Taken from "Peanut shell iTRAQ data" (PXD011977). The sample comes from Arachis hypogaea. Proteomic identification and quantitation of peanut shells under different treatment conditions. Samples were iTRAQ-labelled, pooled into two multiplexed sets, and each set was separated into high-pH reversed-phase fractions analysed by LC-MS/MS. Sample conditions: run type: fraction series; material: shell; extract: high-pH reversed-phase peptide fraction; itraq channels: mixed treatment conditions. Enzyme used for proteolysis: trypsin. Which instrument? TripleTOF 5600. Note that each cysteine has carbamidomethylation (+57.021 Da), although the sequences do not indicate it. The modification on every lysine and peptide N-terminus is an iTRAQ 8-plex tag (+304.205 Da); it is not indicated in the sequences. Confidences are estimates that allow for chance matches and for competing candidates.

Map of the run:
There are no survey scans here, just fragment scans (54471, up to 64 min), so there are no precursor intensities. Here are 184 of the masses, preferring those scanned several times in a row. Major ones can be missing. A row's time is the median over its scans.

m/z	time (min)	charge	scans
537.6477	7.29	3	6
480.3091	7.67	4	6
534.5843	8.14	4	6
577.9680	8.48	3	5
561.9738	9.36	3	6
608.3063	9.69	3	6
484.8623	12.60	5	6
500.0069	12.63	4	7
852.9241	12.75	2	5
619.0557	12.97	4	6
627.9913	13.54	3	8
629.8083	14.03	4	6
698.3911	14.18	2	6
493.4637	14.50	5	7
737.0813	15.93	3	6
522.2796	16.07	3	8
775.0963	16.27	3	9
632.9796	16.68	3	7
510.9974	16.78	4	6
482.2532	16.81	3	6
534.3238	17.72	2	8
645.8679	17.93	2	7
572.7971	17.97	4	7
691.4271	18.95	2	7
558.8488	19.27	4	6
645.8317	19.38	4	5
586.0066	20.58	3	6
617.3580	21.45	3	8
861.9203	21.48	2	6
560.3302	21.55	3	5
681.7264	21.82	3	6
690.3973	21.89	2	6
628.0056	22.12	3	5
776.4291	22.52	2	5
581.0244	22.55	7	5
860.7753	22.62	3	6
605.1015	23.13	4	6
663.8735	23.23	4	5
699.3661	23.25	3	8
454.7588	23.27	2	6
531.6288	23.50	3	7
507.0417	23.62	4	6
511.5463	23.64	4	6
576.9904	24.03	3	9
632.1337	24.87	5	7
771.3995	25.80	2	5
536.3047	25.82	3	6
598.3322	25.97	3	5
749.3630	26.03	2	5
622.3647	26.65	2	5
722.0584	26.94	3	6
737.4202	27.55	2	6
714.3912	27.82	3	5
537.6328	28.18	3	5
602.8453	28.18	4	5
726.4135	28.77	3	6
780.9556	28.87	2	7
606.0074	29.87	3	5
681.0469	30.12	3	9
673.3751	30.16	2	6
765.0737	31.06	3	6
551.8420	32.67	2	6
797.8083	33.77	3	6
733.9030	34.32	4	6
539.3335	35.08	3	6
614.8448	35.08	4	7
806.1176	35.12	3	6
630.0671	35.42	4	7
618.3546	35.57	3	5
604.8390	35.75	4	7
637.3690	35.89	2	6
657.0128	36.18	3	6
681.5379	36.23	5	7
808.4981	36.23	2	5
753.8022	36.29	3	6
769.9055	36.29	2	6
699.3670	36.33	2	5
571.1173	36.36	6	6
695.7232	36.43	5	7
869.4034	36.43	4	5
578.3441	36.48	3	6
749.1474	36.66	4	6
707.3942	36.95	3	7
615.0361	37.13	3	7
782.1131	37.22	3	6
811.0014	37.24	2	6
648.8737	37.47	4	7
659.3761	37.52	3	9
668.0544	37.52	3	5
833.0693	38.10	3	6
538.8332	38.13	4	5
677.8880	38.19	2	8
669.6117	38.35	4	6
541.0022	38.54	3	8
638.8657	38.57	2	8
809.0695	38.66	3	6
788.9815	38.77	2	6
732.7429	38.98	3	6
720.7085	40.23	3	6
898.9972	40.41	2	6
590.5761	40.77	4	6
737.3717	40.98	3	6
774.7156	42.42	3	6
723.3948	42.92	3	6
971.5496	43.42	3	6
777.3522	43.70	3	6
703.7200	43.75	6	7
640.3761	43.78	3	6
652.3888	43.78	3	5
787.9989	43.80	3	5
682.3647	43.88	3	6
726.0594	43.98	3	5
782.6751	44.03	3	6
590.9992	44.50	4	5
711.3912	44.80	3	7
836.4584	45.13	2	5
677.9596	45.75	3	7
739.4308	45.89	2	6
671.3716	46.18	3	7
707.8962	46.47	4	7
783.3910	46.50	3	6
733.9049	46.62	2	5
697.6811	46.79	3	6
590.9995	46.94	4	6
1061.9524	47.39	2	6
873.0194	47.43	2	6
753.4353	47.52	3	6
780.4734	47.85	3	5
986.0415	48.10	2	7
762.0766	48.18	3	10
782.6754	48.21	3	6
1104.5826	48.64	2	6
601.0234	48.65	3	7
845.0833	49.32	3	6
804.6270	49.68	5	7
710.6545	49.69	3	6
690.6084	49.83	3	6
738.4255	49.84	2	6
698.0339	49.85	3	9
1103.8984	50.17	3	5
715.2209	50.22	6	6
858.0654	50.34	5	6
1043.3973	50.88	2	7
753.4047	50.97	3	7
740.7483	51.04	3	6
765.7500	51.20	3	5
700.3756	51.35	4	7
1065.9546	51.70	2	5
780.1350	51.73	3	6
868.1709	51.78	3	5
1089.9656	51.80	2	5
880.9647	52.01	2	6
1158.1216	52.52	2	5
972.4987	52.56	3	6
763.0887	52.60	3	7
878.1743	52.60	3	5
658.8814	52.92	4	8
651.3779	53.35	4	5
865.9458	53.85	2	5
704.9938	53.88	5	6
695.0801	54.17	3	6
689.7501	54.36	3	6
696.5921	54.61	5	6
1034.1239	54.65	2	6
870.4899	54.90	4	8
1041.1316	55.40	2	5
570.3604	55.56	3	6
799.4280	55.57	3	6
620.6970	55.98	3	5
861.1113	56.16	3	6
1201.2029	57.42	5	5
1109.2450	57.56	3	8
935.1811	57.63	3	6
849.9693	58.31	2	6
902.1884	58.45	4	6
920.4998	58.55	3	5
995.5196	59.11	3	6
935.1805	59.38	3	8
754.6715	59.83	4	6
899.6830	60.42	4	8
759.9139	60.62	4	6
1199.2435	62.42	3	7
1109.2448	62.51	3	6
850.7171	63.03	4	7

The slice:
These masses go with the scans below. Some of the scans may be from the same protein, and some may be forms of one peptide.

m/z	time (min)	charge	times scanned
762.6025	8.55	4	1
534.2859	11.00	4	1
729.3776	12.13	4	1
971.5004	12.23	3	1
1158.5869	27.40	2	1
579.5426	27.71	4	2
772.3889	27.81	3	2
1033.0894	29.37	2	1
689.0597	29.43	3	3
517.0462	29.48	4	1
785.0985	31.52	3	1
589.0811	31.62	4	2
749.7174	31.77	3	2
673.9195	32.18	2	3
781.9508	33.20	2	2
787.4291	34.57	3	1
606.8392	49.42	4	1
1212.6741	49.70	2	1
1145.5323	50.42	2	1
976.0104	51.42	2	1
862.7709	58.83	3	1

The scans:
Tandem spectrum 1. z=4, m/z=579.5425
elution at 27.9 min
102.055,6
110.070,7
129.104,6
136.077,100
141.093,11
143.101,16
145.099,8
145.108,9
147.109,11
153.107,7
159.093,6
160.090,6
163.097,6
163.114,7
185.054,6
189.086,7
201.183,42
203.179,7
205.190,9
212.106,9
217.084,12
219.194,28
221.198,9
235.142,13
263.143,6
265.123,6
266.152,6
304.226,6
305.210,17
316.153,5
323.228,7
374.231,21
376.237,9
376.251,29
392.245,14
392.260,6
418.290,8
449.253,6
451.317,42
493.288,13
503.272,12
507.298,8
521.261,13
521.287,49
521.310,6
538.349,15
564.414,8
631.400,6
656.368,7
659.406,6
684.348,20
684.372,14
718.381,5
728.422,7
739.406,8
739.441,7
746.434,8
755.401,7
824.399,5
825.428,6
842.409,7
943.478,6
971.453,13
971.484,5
Peak annotations: 102.055 = imm E | 136.077 = imm Y | 305.210 = tag ion | 392.245 = b1 | 451.317 = y1 | 493.288 = a2 | 503.272 = b2-18 | 521.287 = b2 | 538.349 = y2 | 684.348 = b3 | 824.399 = b5-18 | 842.409 = b5 | 971.453 = b6
Sequences that fit:
1. SEYASEYVDDLSNSK | 99%
From: Uncharacterized protein (Ahy_A01g004463, A0A445EW65)

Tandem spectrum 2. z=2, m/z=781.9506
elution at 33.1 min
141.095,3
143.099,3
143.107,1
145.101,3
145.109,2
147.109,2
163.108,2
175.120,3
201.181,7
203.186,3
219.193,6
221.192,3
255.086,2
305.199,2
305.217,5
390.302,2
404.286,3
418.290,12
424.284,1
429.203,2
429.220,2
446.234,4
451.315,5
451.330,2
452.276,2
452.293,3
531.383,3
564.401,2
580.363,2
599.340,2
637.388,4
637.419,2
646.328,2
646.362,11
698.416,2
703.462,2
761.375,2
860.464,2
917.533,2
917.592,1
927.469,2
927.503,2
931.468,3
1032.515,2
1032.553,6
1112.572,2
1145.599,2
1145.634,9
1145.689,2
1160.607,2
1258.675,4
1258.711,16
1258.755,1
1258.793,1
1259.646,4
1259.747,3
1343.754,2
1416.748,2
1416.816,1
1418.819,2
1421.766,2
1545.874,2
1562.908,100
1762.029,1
Peak annotations: 175.120 = y1 | 390.302 = a1 | 418.290 = b1 | 429.203 = y4-17 | 446.234 = y4 | 531.383 = b2 | 646.362 = y6 | 703.462 = b4 | 761.375 = y7 | 860.464 = y8 | 931.468 = y9 | 1032.515 = y10 | 1145.599 = y11 | 1562.908 = precursor
Sequences that fit:
1. LLTAVDSLPSSR | 99%
From: Geranylgeranyl transferase type-2 subunit alpha (Ahy_A09g045654, A0A445BMU2)

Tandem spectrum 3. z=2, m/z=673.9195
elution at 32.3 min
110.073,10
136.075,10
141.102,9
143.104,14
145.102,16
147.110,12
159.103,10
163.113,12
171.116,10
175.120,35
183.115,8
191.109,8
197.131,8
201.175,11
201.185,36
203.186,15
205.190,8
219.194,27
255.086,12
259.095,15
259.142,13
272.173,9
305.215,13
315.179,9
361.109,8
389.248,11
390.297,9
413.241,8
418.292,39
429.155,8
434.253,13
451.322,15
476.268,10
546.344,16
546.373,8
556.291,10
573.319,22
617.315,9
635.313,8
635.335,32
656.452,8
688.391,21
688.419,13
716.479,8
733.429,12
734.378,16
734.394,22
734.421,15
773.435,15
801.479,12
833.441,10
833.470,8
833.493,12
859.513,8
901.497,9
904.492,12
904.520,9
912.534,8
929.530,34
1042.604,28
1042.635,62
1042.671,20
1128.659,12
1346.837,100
Peak annotations: 175.120 = y1 | 259.142 = y2-17 | 389.248 = y3 | 390.297 = a1 | 418.292 = b1 | 546.344 = b2 | 688.391 = y6 | 801.479 = y7 | 929.530 = y8
Sequences that fit:
1. LQIGLELTR | 99%
From: Uncharacterized protein (Ahy_A02g005616, A0A445E7R6)

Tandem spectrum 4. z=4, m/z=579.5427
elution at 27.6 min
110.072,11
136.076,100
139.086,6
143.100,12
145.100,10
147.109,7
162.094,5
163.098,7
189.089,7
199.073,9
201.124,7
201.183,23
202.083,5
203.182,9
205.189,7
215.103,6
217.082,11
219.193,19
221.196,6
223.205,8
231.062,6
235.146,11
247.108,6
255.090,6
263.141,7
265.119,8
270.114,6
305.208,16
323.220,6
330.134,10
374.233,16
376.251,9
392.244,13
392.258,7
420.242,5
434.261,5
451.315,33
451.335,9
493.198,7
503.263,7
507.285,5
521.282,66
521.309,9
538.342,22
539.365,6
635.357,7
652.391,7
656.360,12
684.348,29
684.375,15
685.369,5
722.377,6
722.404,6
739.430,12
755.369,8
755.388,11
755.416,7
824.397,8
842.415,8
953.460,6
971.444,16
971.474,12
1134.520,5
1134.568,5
Same precursor as scan 1 and at about the same time. Recurring here: scan 1's b1, b2, b3, b5, b6, y1 and y2.
Peak annotations: 136.076 = imm Y | 201.124 = int(LS) | 202.083 = int(SN) | 215.103 = int(VD) | 217.082 = int(SE) | 231.062 = int(DD) | 392.244 = b1 | 451.315 = y1 | 521.282 = b2 | 538.342 = y2 | 635.357 = y3-17 | 652.391 = y3 | 656.360 = a3 | 684.348 = b3 | 722.404 = y4-17 | 739.430 = y4 | 755.388 = b4 | 824.397 = b5-18 | 842.415 = b5 | 953.460 = b6-18 | 971.474 = b6 | 1134.520 = b7
Sequences that fit:
1. SEYASEYVDDLSNSK | 99%
From: Uncharacterized protein (Ahy_A01g004463, A0A445EW65)

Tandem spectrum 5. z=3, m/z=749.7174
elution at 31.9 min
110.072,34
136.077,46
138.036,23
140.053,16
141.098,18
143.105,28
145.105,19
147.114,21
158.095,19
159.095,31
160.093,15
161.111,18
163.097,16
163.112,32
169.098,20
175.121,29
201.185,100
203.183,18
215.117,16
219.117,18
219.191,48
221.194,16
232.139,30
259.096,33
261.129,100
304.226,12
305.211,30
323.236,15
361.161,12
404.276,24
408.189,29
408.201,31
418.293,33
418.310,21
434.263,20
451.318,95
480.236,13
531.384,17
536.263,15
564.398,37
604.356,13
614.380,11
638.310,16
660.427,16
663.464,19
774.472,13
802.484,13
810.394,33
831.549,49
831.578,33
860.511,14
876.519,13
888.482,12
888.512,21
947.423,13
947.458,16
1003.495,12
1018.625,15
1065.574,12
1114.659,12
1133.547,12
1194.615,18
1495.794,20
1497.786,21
Peak annotations: 110.072 = imm H | 136.077 = imm Y | 158.095 = y1-17 | 159.095 = imm W | 175.121 = y1 | 418.293 = b1 | 531.384 = b2 | 638.310 = y4 | 660.427 = b3 | 774.472 = b4 | 810.394 = y6 | 888.512 = b5 | 947.458 = y7 | 1133.547 = y8
Sequences that fit:
1. LLENNPEWHTAWNYR | 99%
From: Geranylgeranyl transferase type-2 subunit alpha (Ahy_A09g045654, A0A445BMU2)

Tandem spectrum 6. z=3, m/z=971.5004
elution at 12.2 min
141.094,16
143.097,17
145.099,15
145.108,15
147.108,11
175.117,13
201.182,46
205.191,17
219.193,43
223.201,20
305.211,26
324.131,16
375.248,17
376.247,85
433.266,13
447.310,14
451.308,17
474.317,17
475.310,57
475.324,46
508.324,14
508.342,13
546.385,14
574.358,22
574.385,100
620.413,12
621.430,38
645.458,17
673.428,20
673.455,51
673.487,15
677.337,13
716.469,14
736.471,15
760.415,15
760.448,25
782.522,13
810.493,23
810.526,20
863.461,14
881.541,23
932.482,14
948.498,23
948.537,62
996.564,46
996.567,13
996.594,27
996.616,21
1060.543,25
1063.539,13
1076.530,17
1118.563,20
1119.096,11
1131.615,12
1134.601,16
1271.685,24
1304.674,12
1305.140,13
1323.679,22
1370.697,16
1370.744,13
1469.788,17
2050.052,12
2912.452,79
Peak annotations: 175.117 = y1 | 305.211 = tag ion | 433.266 = b1 | 677.337 = b3 | 760.415 = y7 | 932.482 = y9 | 1060.543 = y10 | 1076.530 = b7 | 1118.563 = y22(2+) | 2050.052 = y20 | 2912.452 = precursor
Sequences that fit:
1. QEDGEGRPPQAAQLAQGDTTVGINR | 90%
From: Uncharacterized protein (Ahy_A02g005616, A0A445E7R6)

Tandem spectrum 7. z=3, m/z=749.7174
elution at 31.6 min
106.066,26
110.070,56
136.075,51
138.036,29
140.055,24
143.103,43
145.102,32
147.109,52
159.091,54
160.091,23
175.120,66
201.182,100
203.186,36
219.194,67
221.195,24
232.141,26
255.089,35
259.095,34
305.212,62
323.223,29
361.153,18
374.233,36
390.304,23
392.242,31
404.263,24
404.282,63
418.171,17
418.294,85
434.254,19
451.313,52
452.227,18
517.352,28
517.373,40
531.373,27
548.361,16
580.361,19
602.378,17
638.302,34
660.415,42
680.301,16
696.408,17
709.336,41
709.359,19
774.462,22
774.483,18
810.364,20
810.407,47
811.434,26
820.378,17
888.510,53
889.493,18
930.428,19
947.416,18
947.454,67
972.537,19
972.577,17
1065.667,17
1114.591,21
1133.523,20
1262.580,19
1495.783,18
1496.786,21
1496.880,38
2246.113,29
The same precursor as scan 5 and at about the same time. The peaks in common include that scan's b2, b3, b4, b5, y1, y4, y7 and y8.
Peak annotations: 110.070 = imm H | 136.075 = imm Y | 159.091 = imm W | 175.120 = y1 | 305.212 = tag ion | 390.304 = a1 | 418.294 = b1 | 452.227 = y3 | 531.373 = b2 | 638.302 = y4 | 660.415 = b3 | 709.336 = y5 | 774.462 = b4 | 888.510 = b5 | 930.428 = y7-17 | 947.454 = y7 | 1114.591 = b7 | 1133.523 = y8 | 1262.580 = y9
Sequences that fit:
1. LLENNPEWHTAWNYR | 99%
From: Geranylgeranyl transferase type-2 subunit alpha (Ahy_A09g045654, A0A445BMU2)

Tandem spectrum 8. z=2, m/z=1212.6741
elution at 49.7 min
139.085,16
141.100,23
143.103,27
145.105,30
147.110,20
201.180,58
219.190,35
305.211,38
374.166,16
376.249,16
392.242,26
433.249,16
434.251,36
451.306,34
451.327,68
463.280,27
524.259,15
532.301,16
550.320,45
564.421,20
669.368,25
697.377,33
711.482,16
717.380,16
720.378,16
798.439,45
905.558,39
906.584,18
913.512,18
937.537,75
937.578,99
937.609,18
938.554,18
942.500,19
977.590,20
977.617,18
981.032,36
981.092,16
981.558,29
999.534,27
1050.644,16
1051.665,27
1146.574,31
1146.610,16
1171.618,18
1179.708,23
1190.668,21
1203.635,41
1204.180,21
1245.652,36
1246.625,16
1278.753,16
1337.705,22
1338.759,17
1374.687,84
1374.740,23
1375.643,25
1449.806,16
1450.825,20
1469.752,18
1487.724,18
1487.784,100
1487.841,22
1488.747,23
Peak annotations: 392.242 = b1 | 451.327 = y1 | 463.280 = b2 | 532.301 = b3-18 | 550.320 = b3 | 697.377 = b4 | 711.482 = y3 | 798.439 = b5 | 937.578 = y5 | 942.500 = b7 | 1050.644 = y6 | 1146.574 = b9 | 1179.708 = y7 | 1204.180 = precursor-17(2+) | 1245.652 = b10 | 1278.753 = y8 | 1374.687 = b11 | 1469.752 = b12-18 | 1487.784 = b12
Sequences that fit:
1. SASFTSGGFVEIPEFLK | 99%
From: Uncharacterized protein (Ahy_A02g005616, A0A445E7R6)

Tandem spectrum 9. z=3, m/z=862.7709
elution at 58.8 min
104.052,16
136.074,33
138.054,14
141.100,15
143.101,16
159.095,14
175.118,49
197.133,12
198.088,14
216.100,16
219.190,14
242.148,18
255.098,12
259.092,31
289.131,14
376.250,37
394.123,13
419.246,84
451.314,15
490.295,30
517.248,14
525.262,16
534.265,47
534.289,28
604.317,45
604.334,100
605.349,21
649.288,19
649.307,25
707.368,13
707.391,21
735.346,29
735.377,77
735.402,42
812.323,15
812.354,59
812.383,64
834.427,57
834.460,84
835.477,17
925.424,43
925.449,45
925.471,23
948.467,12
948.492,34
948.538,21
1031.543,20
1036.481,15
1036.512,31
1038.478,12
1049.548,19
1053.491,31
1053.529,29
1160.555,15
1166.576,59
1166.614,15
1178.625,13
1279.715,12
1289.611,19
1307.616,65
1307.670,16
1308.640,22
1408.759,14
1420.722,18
Peak annotations: 104.052 = imm M | 136.074 = imm Y | 175.118 = y1 | 198.088 = int(NT-18) | 216.100 = int(NT) | 242.148 = int(LQ) | 259.092 = int(EE) | 289.131 = y2-17 | 376.250 = b1 | 394.123 = int(YDD) | 419.246 = y3 | 490.295 = b2 | 517.248 = y4-17 | 534.265 = y4 | 604.334 = b3 | 649.288 = y5 | 735.377 = b4 | 812.354 = y6 | 834.460 = b5 | 925.449 = y7 | 948.492 = b6 | 1031.543 = b7-18 | 1036.481 = y8-17 | 1049.548 = b7 | 1053.491 = y8 | 1160.555 = b8-18 | 1166.576 = y9 | 1289.611 = b9-18 | 1307.616 = b9 | 1420.722 = b10
Sequences that fit:
1. ANNMVNTEEILQLYDDLMR | 99%
From: Geranylgeranyl transferase type-2 subunit alpha (Ahy_A09g045654, A0A445BMU2)

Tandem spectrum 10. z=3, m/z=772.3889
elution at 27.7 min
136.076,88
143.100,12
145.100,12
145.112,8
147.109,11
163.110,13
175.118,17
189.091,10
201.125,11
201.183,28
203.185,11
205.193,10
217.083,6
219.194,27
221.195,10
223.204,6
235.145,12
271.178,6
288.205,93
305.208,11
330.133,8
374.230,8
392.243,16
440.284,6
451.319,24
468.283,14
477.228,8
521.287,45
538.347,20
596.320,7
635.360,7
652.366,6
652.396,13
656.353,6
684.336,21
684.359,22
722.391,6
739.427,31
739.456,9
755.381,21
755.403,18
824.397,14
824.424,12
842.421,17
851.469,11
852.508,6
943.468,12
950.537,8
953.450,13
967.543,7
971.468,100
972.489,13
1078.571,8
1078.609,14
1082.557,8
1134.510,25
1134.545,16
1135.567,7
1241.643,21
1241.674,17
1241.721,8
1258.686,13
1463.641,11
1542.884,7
Same neutral mass as scan 4, in a different charge state and at about the same time. The peaks in common include scan 4's b4, b5, b6, b7, y1, y2, y3 and y4.
Peak annotations: 136.076 = imm Y | 201.125 = int(LS) | 217.083 = int(SE) | 392.243 = b1 | 451.319 = y1 | 521.287 = b2 | 538.347 = y2 | 635.360 = y3-17 | 652.396 = y3 | 656.353 = a3 | 684.359 = b3 | 722.391 = y4-17 | 739.427 = y4 | 755.381 = b4 | 824.397 = b5-18 | 842.421 = b5 | 852.508 = y5 | 943.468 = a6 | 953.450 = b6-18 | 967.543 = y6 | 971.468 = b6 | 1082.557 = y7 | 1134.510 = b7 | 1463.641 = b10
Sequences that fit:
1. SEYASEYVDDLSNSK | 99%
From: Uncharacterized protein (Ahy_A01g004463, A0A445EW65)

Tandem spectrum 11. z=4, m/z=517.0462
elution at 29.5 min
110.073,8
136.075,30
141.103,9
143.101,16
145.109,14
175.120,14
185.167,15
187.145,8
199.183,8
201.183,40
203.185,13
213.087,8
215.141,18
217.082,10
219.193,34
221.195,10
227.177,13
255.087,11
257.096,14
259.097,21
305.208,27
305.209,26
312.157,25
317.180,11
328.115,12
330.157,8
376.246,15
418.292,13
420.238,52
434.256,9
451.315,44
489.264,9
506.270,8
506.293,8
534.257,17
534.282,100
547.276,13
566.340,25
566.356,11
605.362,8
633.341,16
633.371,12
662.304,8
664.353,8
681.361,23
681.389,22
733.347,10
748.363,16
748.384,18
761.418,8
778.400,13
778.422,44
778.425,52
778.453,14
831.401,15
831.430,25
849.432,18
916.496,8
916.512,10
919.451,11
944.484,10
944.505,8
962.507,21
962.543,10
Peak annotations: 305.209 = tag ion | 328.115 = int(PN(+0.98)D) | 420.238 = b1 | 451.315 = y1 | 506.293 = a2 | 534.282 = b2 | 566.340 = y2 | 605.362 = a3 | 633.341 = b3 | 664.353 = y3-17 | 681.361 = y3 | 748.384 = b4 | 778.425 = y4 | 831.401 = b5-18 | 849.432 = b5 | 944.505 = b6-18 | 962.507 = b6
Sequences that fit:
1. DNVDTLIVIPN(+0.98)DK | 98%
From: Uncharacterized protein (Ahy_A02g005616, A0A445E7R6)

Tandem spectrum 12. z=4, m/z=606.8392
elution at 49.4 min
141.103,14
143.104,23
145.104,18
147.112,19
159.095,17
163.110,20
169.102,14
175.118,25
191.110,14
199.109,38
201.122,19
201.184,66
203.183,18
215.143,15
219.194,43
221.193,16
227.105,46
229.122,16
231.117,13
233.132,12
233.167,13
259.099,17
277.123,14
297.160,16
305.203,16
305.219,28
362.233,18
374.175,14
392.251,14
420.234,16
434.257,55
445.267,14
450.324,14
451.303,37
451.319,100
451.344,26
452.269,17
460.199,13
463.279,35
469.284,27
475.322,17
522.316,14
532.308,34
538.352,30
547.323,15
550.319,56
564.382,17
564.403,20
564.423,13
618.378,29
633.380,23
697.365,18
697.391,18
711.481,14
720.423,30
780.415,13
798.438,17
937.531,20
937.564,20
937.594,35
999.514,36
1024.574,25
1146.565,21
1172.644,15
Same neutral mass as scan 8, in a different charge state and at about the same time. The peaks in common include scan 8's b2, b3, b4, b5, b9, y1, y3 and y5.
Peak annotations: 374.175 = int(PEF) | 392.251 = b1 | 445.267 = b2-18 | 451.319 = y1 | 463.279 = b2 | 469.284 = y5(2+) | 522.316 = a3 | 532.308 = b3-18 | 550.319 = b3 | 564.403 = y2 | 697.391 = b4 | 711.481 = y3 | 780.415 = b5-18 | 798.438 = b5 | 937.564 = y5 | 999.514 = b8 | 1146.565 = b9
Sequences that fit:
1. SASFTSGGFVEIPEFLK | 99%
From: Uncharacterized protein (Ahy_A02g005616, A0A445E7R6)

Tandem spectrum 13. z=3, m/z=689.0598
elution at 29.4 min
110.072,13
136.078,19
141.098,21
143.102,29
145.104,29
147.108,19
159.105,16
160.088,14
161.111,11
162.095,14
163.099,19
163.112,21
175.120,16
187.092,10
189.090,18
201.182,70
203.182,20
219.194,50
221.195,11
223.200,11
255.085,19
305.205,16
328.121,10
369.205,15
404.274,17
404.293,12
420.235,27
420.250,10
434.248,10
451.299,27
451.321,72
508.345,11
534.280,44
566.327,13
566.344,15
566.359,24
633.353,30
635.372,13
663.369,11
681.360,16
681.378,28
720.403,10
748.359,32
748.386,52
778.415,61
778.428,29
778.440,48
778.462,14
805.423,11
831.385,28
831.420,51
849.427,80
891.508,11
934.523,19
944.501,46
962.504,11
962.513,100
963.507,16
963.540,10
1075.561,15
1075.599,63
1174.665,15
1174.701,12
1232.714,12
Same neutral mass as scan 11, at another charge and at about the same time. Recurring here: scan 11's b2, b3, b4, b5, b6, y1, y2 and y4.
Peak annotations: 420.235 = b1 | 451.321 = y1 | 534.280 = b2 | 566.344 = y2 | 633.353 = b3 | 663.369 = y3-18 | 681.378 = y3 | 748.386 = b4 | 778.428 = y4 | 831.420 = b5-18 | 849.427 = b5 | 891.508 = y5 | 934.523 = a6 | 944.501 = b6-18 | 962.513 = b6 | 1075.599 = b7 | 1174.665 = b8
Sequences that fit:
1. DNVDTLIVIPN(+0.98)DK | 99%
From: Uncharacterized protein (Ahy_A02g005616, A0A445E7R6)

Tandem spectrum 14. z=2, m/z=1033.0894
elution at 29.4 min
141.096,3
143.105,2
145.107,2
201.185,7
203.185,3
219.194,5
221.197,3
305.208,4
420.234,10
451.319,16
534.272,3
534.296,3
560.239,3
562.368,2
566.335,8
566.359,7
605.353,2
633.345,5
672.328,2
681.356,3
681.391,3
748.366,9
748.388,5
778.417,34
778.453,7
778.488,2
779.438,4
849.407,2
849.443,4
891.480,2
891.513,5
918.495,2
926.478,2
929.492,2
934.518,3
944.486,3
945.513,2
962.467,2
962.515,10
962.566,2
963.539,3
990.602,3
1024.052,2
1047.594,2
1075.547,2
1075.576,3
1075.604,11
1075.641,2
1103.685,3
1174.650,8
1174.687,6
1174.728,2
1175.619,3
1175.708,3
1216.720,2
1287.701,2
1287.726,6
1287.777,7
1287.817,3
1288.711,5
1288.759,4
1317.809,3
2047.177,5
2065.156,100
The same neutral mass as scan 13, in a different charge state and at about the same time. The peaks in common include that scan's b4, b6, b7, b8, y1, y2, y4 and y5.
Peak annotations: 420.234 = b1 | 451.319 = y1 | 566.335 = y2 | 605.353 = a3 | 633.345 = b3 | 748.388 = b4 | 778.417 = y4 | 891.513 = y5 | 944.486 = b6-18 | 962.515 = b6 | 1047.594 = a7 | 1075.604 = b7 | 1174.650 = b8 | 1287.726 = b9 | 1317.809 = y9 | 2065.156 = precursor
Sequences that fit:
1. DNVDTLIVIPN(+0.98)DK | 95%
From: Uncharacterized protein (Ahy_A02g005616, A0A445E7R6)

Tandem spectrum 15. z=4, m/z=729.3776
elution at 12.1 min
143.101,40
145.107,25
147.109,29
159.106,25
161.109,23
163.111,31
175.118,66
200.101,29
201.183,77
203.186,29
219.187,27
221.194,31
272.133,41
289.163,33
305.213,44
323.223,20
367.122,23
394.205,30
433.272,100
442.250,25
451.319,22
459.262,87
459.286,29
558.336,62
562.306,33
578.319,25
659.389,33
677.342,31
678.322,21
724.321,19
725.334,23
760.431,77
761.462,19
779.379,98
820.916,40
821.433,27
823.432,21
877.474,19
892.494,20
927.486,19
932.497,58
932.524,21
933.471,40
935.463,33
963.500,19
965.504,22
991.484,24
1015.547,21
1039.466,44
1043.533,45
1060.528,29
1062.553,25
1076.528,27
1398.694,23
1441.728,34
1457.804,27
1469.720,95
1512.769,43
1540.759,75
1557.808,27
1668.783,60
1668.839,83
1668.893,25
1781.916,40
Peak annotations: 175.118 = y1 | 200.101 = int(QA) | 272.133 = y2-17 | 289.163 = y2 | 305.213 = tag ion | 433.272 = b1 | 459.262 = y4 | 558.336 = y5 | 562.306 = b2 | 659.389 = y6 | 677.342 = b3 | 760.431 = y7 | 932.497 = y9 | 1060.528 = y10 | 1076.528 = b7 | 1398.694 = b10 | 1441.728 = a11 | 1469.720 = b11 | 1512.769 = a12 | 1540.759 = b12 | 1668.839 = b13 | 1781.916 = b14
Sequences that fit:
1. QEDGEGRPPQAAQLAQGDTTVGINR selected as M+2 | 98%
From: Uncharacterized protein (Ahy_A02g005616, A0A445E7R6)

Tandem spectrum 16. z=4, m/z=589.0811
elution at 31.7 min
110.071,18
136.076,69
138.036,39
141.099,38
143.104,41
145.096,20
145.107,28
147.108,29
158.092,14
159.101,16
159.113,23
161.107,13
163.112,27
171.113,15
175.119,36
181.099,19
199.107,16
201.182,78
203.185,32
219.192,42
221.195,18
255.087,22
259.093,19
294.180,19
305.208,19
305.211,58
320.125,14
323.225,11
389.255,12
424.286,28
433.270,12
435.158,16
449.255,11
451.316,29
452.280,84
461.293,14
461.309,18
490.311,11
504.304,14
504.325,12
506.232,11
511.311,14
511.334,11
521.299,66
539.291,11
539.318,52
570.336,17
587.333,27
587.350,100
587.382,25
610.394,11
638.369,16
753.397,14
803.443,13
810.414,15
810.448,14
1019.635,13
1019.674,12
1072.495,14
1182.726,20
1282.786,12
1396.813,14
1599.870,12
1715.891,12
Peak annotations: 136.076 = imm Y | 158.092 = y1-17 | 175.119 = y1 | 294.180 = y5(2+) | 305.211 = tag ion | 320.125 = int(N(+0.98)GF) | 389.255 = y3 | 424.286 = a1 | 452.280 = b1 | 511.311 = a2 | 521.299 = b2-18 | 539.318 = b2 | 570.336 = y5-17 | 587.350 = y5 | 610.394 = a3 | 638.369 = b3 | 753.397 = b4 | 1019.635 = y6 | 1182.726 = y7 | 1396.813 = y9
Sequences that fit:
1. FSVN(+0.98)GFDVYKPTLTR | 90%
From: Ketose-bisphosphate aldolase class-II family protein (DS421_19g645800, A0A6B9V6H0)

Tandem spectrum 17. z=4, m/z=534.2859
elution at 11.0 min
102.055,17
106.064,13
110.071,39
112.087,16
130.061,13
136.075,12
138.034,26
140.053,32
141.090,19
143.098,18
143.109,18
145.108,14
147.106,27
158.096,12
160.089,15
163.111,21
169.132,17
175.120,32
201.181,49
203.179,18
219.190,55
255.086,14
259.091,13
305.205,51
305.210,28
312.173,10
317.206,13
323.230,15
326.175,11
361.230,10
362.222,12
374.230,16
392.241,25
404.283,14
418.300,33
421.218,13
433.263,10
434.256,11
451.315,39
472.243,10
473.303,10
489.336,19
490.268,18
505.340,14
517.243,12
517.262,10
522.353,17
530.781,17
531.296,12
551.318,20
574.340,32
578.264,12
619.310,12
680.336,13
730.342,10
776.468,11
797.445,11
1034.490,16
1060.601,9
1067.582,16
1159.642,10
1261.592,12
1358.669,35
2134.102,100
Peak annotations: 102.055 = imm E | 112.087 = imm R-17 | 158.096 = y1-17 | 175.120 = y1 | 418.300 = b1 | 472.243 = y4-18 | 489.336 = b2 | 490.268 = y4 | 517.243 = y8(2+) | 551.318 = b7(2+) | 619.310 = y5 | 730.342 = y6-18 | 776.468 = b4 | 1261.592 = y10 | 1358.669 = y11
Sequences that fit:
1. LAMRPVEEREEEVSR | 99%
From: Ketose-bisphosphate aldolase class-II family protein (DS421_19g645800, A0A6B9V6H0)

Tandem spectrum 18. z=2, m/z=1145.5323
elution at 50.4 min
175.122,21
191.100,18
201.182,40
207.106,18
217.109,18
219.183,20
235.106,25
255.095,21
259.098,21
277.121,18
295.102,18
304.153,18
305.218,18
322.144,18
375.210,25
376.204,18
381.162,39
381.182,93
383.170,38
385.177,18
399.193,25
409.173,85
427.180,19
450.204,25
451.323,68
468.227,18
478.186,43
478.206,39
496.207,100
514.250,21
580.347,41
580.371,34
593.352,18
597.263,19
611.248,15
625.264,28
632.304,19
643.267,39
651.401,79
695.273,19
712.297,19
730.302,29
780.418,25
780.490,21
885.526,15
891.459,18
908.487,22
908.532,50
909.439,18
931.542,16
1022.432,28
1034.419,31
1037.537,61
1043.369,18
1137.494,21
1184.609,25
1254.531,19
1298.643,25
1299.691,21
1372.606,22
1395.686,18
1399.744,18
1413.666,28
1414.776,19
Peak annotations: nothing assigned
Sequences that fit: not identified

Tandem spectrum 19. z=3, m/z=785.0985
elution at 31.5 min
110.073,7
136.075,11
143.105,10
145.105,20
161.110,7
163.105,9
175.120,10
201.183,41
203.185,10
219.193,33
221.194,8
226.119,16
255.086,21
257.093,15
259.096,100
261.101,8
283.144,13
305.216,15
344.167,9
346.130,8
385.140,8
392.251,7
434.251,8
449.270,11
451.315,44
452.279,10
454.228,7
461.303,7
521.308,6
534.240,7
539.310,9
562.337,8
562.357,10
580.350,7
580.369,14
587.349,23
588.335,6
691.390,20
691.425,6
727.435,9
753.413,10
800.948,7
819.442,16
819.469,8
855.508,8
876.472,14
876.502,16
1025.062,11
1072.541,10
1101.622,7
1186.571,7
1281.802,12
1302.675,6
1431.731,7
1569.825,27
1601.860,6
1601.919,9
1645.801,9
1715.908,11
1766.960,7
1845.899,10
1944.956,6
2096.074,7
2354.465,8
Same neutral mass as scan 16, at another charge and at about the same time. Shared peaks include scan 16's b1, b2, b4, y1 and y5.
Peak annotations: 136.075 = imm Y | 175.120 = y1 | 452.279 = b1 | 521.308 = b2-18 | 539.310 = b2 | 587.349 = y5 | 753.413 = b4 | 800.948 = y11(2+) | 1072.541 = b7 | 1281.802 = y8 | 1715.908 = y12 | 1766.960 = b10
Sequences that fit:
1. FSVN(+0.98)GFDVYKPTLTR | 98%
From: Ketose-bisphosphate aldolase class-II family protein (DS421_19g645800, A0A6B9V6H0)

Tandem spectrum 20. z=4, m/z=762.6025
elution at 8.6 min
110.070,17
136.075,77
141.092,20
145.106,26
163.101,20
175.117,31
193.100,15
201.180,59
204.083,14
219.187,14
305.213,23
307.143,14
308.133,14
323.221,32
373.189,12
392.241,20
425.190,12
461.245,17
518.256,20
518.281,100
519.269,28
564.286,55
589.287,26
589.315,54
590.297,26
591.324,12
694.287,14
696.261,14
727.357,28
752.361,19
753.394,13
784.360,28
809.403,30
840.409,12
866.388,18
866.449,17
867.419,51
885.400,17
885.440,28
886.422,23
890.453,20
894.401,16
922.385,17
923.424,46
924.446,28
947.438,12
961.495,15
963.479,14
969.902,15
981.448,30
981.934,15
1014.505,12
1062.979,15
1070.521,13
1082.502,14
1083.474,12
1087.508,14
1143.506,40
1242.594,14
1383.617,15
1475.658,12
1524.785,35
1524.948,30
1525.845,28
Peak annotations: 110.070 = imm H | 136.075 = imm Y | 175.117 = y1 | 305.213 = tag ion | 373.189 = y3-17 | 392.241 = b1 | 425.190 = y9-17(2+) | 461.245 = y4 | 564.286 = b3 | 589.315 = y6 | 727.357 = b4 | 752.361 = y7 | 809.403 = y8 | 867.419 = b6-18 | 885.440 = b6 | 894.401 = b16-18(2+) | 923.424 = y10 | 981.448 = b18(2+) | 1062.979 = b19(2+) | 1082.502 = b20-18(2+) | 1143.506 = y12 | 1242.594 = y13
Sequences that fit:
1. SGN(+0.98)YGTPQGN(+0.98)GSHGGQVGYGGGYAGAQSR | 80%
2. anything else | 20%
From: Heterogeneous nuclear ribonucleoprotein (Ahy_B09g098217, A0A444XQW6), if the peptide is right

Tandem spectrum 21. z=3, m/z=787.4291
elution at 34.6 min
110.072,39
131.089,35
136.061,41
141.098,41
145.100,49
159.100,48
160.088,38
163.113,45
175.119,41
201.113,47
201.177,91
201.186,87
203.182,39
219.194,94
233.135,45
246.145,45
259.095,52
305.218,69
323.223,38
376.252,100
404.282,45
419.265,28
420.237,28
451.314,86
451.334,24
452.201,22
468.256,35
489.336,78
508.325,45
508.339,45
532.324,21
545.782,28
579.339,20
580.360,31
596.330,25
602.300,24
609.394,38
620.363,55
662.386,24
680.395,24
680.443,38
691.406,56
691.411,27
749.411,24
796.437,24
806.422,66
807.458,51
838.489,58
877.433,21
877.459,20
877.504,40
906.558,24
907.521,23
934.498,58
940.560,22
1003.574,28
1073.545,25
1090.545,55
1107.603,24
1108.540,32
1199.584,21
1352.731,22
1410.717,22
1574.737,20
Peak annotations: 376.252 = b1 | 451.314 = y1 | 489.336 = b2 | 508.339 = y2 | 609.394 = y3 | 620.363 = b3 | 691.411 = b4 | 838.489 = y6 | 877.459 = b6 | 934.498 = b7 | 1090.545 = b9-18 | 1108.540 = b9
Sequences that fit:
1. AIMAN(+0.98)AGSSLMGIGTATGK | 98%
From: Uncharacterized protein (Ahy_A02g005616, A0A445E7R6)

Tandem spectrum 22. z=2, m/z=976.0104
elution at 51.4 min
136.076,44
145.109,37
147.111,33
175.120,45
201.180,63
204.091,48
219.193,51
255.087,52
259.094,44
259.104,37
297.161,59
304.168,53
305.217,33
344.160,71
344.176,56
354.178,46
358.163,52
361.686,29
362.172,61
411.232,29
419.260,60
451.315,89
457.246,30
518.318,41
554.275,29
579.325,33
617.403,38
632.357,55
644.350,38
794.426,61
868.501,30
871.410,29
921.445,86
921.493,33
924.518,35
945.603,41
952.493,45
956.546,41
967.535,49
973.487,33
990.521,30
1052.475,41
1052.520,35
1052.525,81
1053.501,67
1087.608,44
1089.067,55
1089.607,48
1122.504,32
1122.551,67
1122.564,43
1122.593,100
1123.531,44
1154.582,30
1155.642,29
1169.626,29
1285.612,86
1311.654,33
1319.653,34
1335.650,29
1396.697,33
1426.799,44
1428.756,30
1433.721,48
Peak annotations: 175.120 = y1 | 305.217 = tag ion | 419.260 = b1 | 518.318 = b2 | 617.403 = b3 | 632.357 = y5 | 1319.653 = b9 | 1433.721 = y12
Sequences that fit:
1. NVVENMVNDVMLNR | 90%
From: Glycosyltransferase (Ahy_Scaffold1g107491, A0A444WW45)

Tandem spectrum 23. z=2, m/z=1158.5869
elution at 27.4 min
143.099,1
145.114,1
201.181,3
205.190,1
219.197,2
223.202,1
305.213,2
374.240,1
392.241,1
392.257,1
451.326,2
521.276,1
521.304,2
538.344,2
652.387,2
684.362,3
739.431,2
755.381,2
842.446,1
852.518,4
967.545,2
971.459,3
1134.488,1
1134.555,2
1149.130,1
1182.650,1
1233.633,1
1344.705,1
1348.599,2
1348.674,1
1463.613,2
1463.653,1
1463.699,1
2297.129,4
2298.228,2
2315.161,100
Peak annotations: 305.213 = tag ion | 392.241 = b1 | 451.326 = y1 | 538.344 = y2 | 652.387 = y3 | 684.362 = b3 | 739.431 = y4 | 755.381 = b4 | 852.518 = y5 | 967.545 = y6 | 971.459 = b6 | 1344.705 = y9 | 1348.599 = b9 | 1463.653 = b10 | 2315.161 = precursor
Sequences that fit:
1. SEYASEYVDDLSNSK selected as M+1 | 99%
From: Uncharacterized protein (Ahy_A01g004463, A0A445EW65)

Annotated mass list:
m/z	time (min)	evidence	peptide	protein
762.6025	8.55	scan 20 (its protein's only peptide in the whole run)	SGN(+0.98)YGTPQGN(+0.98)GSHGGQVGYGGGYAGAQSR (uncertain)	Heterogeneous nuclear ribonucleoprotein (A0A444XQW6), if the peptide is right (rests on one peptide)
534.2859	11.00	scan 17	LAMRPVEEREEEVSR	Ketose-bisphosphate aldolase class-II family protein (A0A6B9V6H0)
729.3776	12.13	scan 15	QEDGEGRPPQAAQLAQGDTTVGINR selected as M+2	Uncharacterized protein (A0A445E7R6)
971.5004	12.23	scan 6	QEDGEGRPPQAAQLAQGDTTVGINR	Uncharacterized protein (A0A445E7R6)
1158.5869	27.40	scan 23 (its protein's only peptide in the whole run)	SEYASEYVDDLSNSK selected as M+1	Uncharacterized protein (A0A445EW65) (rests on one peptide)
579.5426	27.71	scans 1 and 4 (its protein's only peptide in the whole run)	SEYASEYVDDLSNSK	Uncharacterized protein (A0A445EW65) (rests on one peptide)
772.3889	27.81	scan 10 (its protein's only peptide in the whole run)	SEYASEYVDDLSNSK	Uncharacterized protein (A0A445EW65) (rests on one peptide)
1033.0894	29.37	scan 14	DNVDTLIVIPN(+0.98)DK	Uncharacterized protein (A0A445E7R6)
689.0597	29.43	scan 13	DNVDTLIVIPN(+0.98)DK	Uncharacterized protein (A0A445E7R6)
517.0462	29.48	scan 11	DNVDTLIVIPN(+0.98)DK	Uncharacterized protein (A0A445E7R6)
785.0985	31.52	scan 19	FSVN(+0.98)GFDVYKPTLTR	Ketose-bisphosphate aldolase class-II family protein (A0A6B9V6H0)
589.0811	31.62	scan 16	FSVN(+0.98)GFDVYKPTLTR	Ketose-bisphosphate aldolase class-II family protein (A0A6B9V6H0)
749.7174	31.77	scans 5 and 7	LLENNPEWHTAWNYR	Geranylgeranyl transferase type-2 subunit alpha (A0A445BMU2)
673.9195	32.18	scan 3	LQIGLELTR	Uncharacterized protein (A0A445E7R6)
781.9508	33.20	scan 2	LLTAVDSLPSSR	Geranylgeranyl transferase type-2 subunit alpha (A0A445BMU2)
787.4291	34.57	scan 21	AIMAN(+0.98)AGSSLMGIGTATGK	Uncharacterized protein (A0A445E7R6)
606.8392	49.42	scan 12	SASFTSGGFVEIPEFLK	Uncharacterized protein (A0A445E7R6)
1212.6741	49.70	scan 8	SASFTSGGFVEIPEFLK	Uncharacterized protein (A0A445E7R6)
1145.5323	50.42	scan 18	no label	-
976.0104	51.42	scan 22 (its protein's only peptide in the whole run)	NVVENMVNDVMLNR	Glycosyltransferase (A0A444WW45) (rests on one peptide)
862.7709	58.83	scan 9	ANNMVNTEEILQLYDDLMR	Geranylgeranyl transferase type-2 subunit alpha (A0A445BMU2)

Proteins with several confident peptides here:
- Scans 2, 5, 7 and 9: 3 peptides of Geranylgeranyl transferase type-2 subunit alpha (Ahy_A09g045654, A0A445BMU2). These scans cover residues 51-65 and 458-488 of its 700 residues.
- Scans 3, 6, 8, 11, 12, 13, 14, 15 and 21: 5 peptides of Uncharacterized protein (Ahy_A02g005616, A0A445E7R6). These scans cover residues 176-184, 273-285, 333-351, 435-459 and 461-477 of its 487 residues.
- Scans 16, 17 and 19: 2 peptides of Ketose-bisphosphate aldolase class-II family protein (DS421_19g645800, A0A6B9V6H0). These scans cover residues 348-362 and 955-969 of its 1377 residues.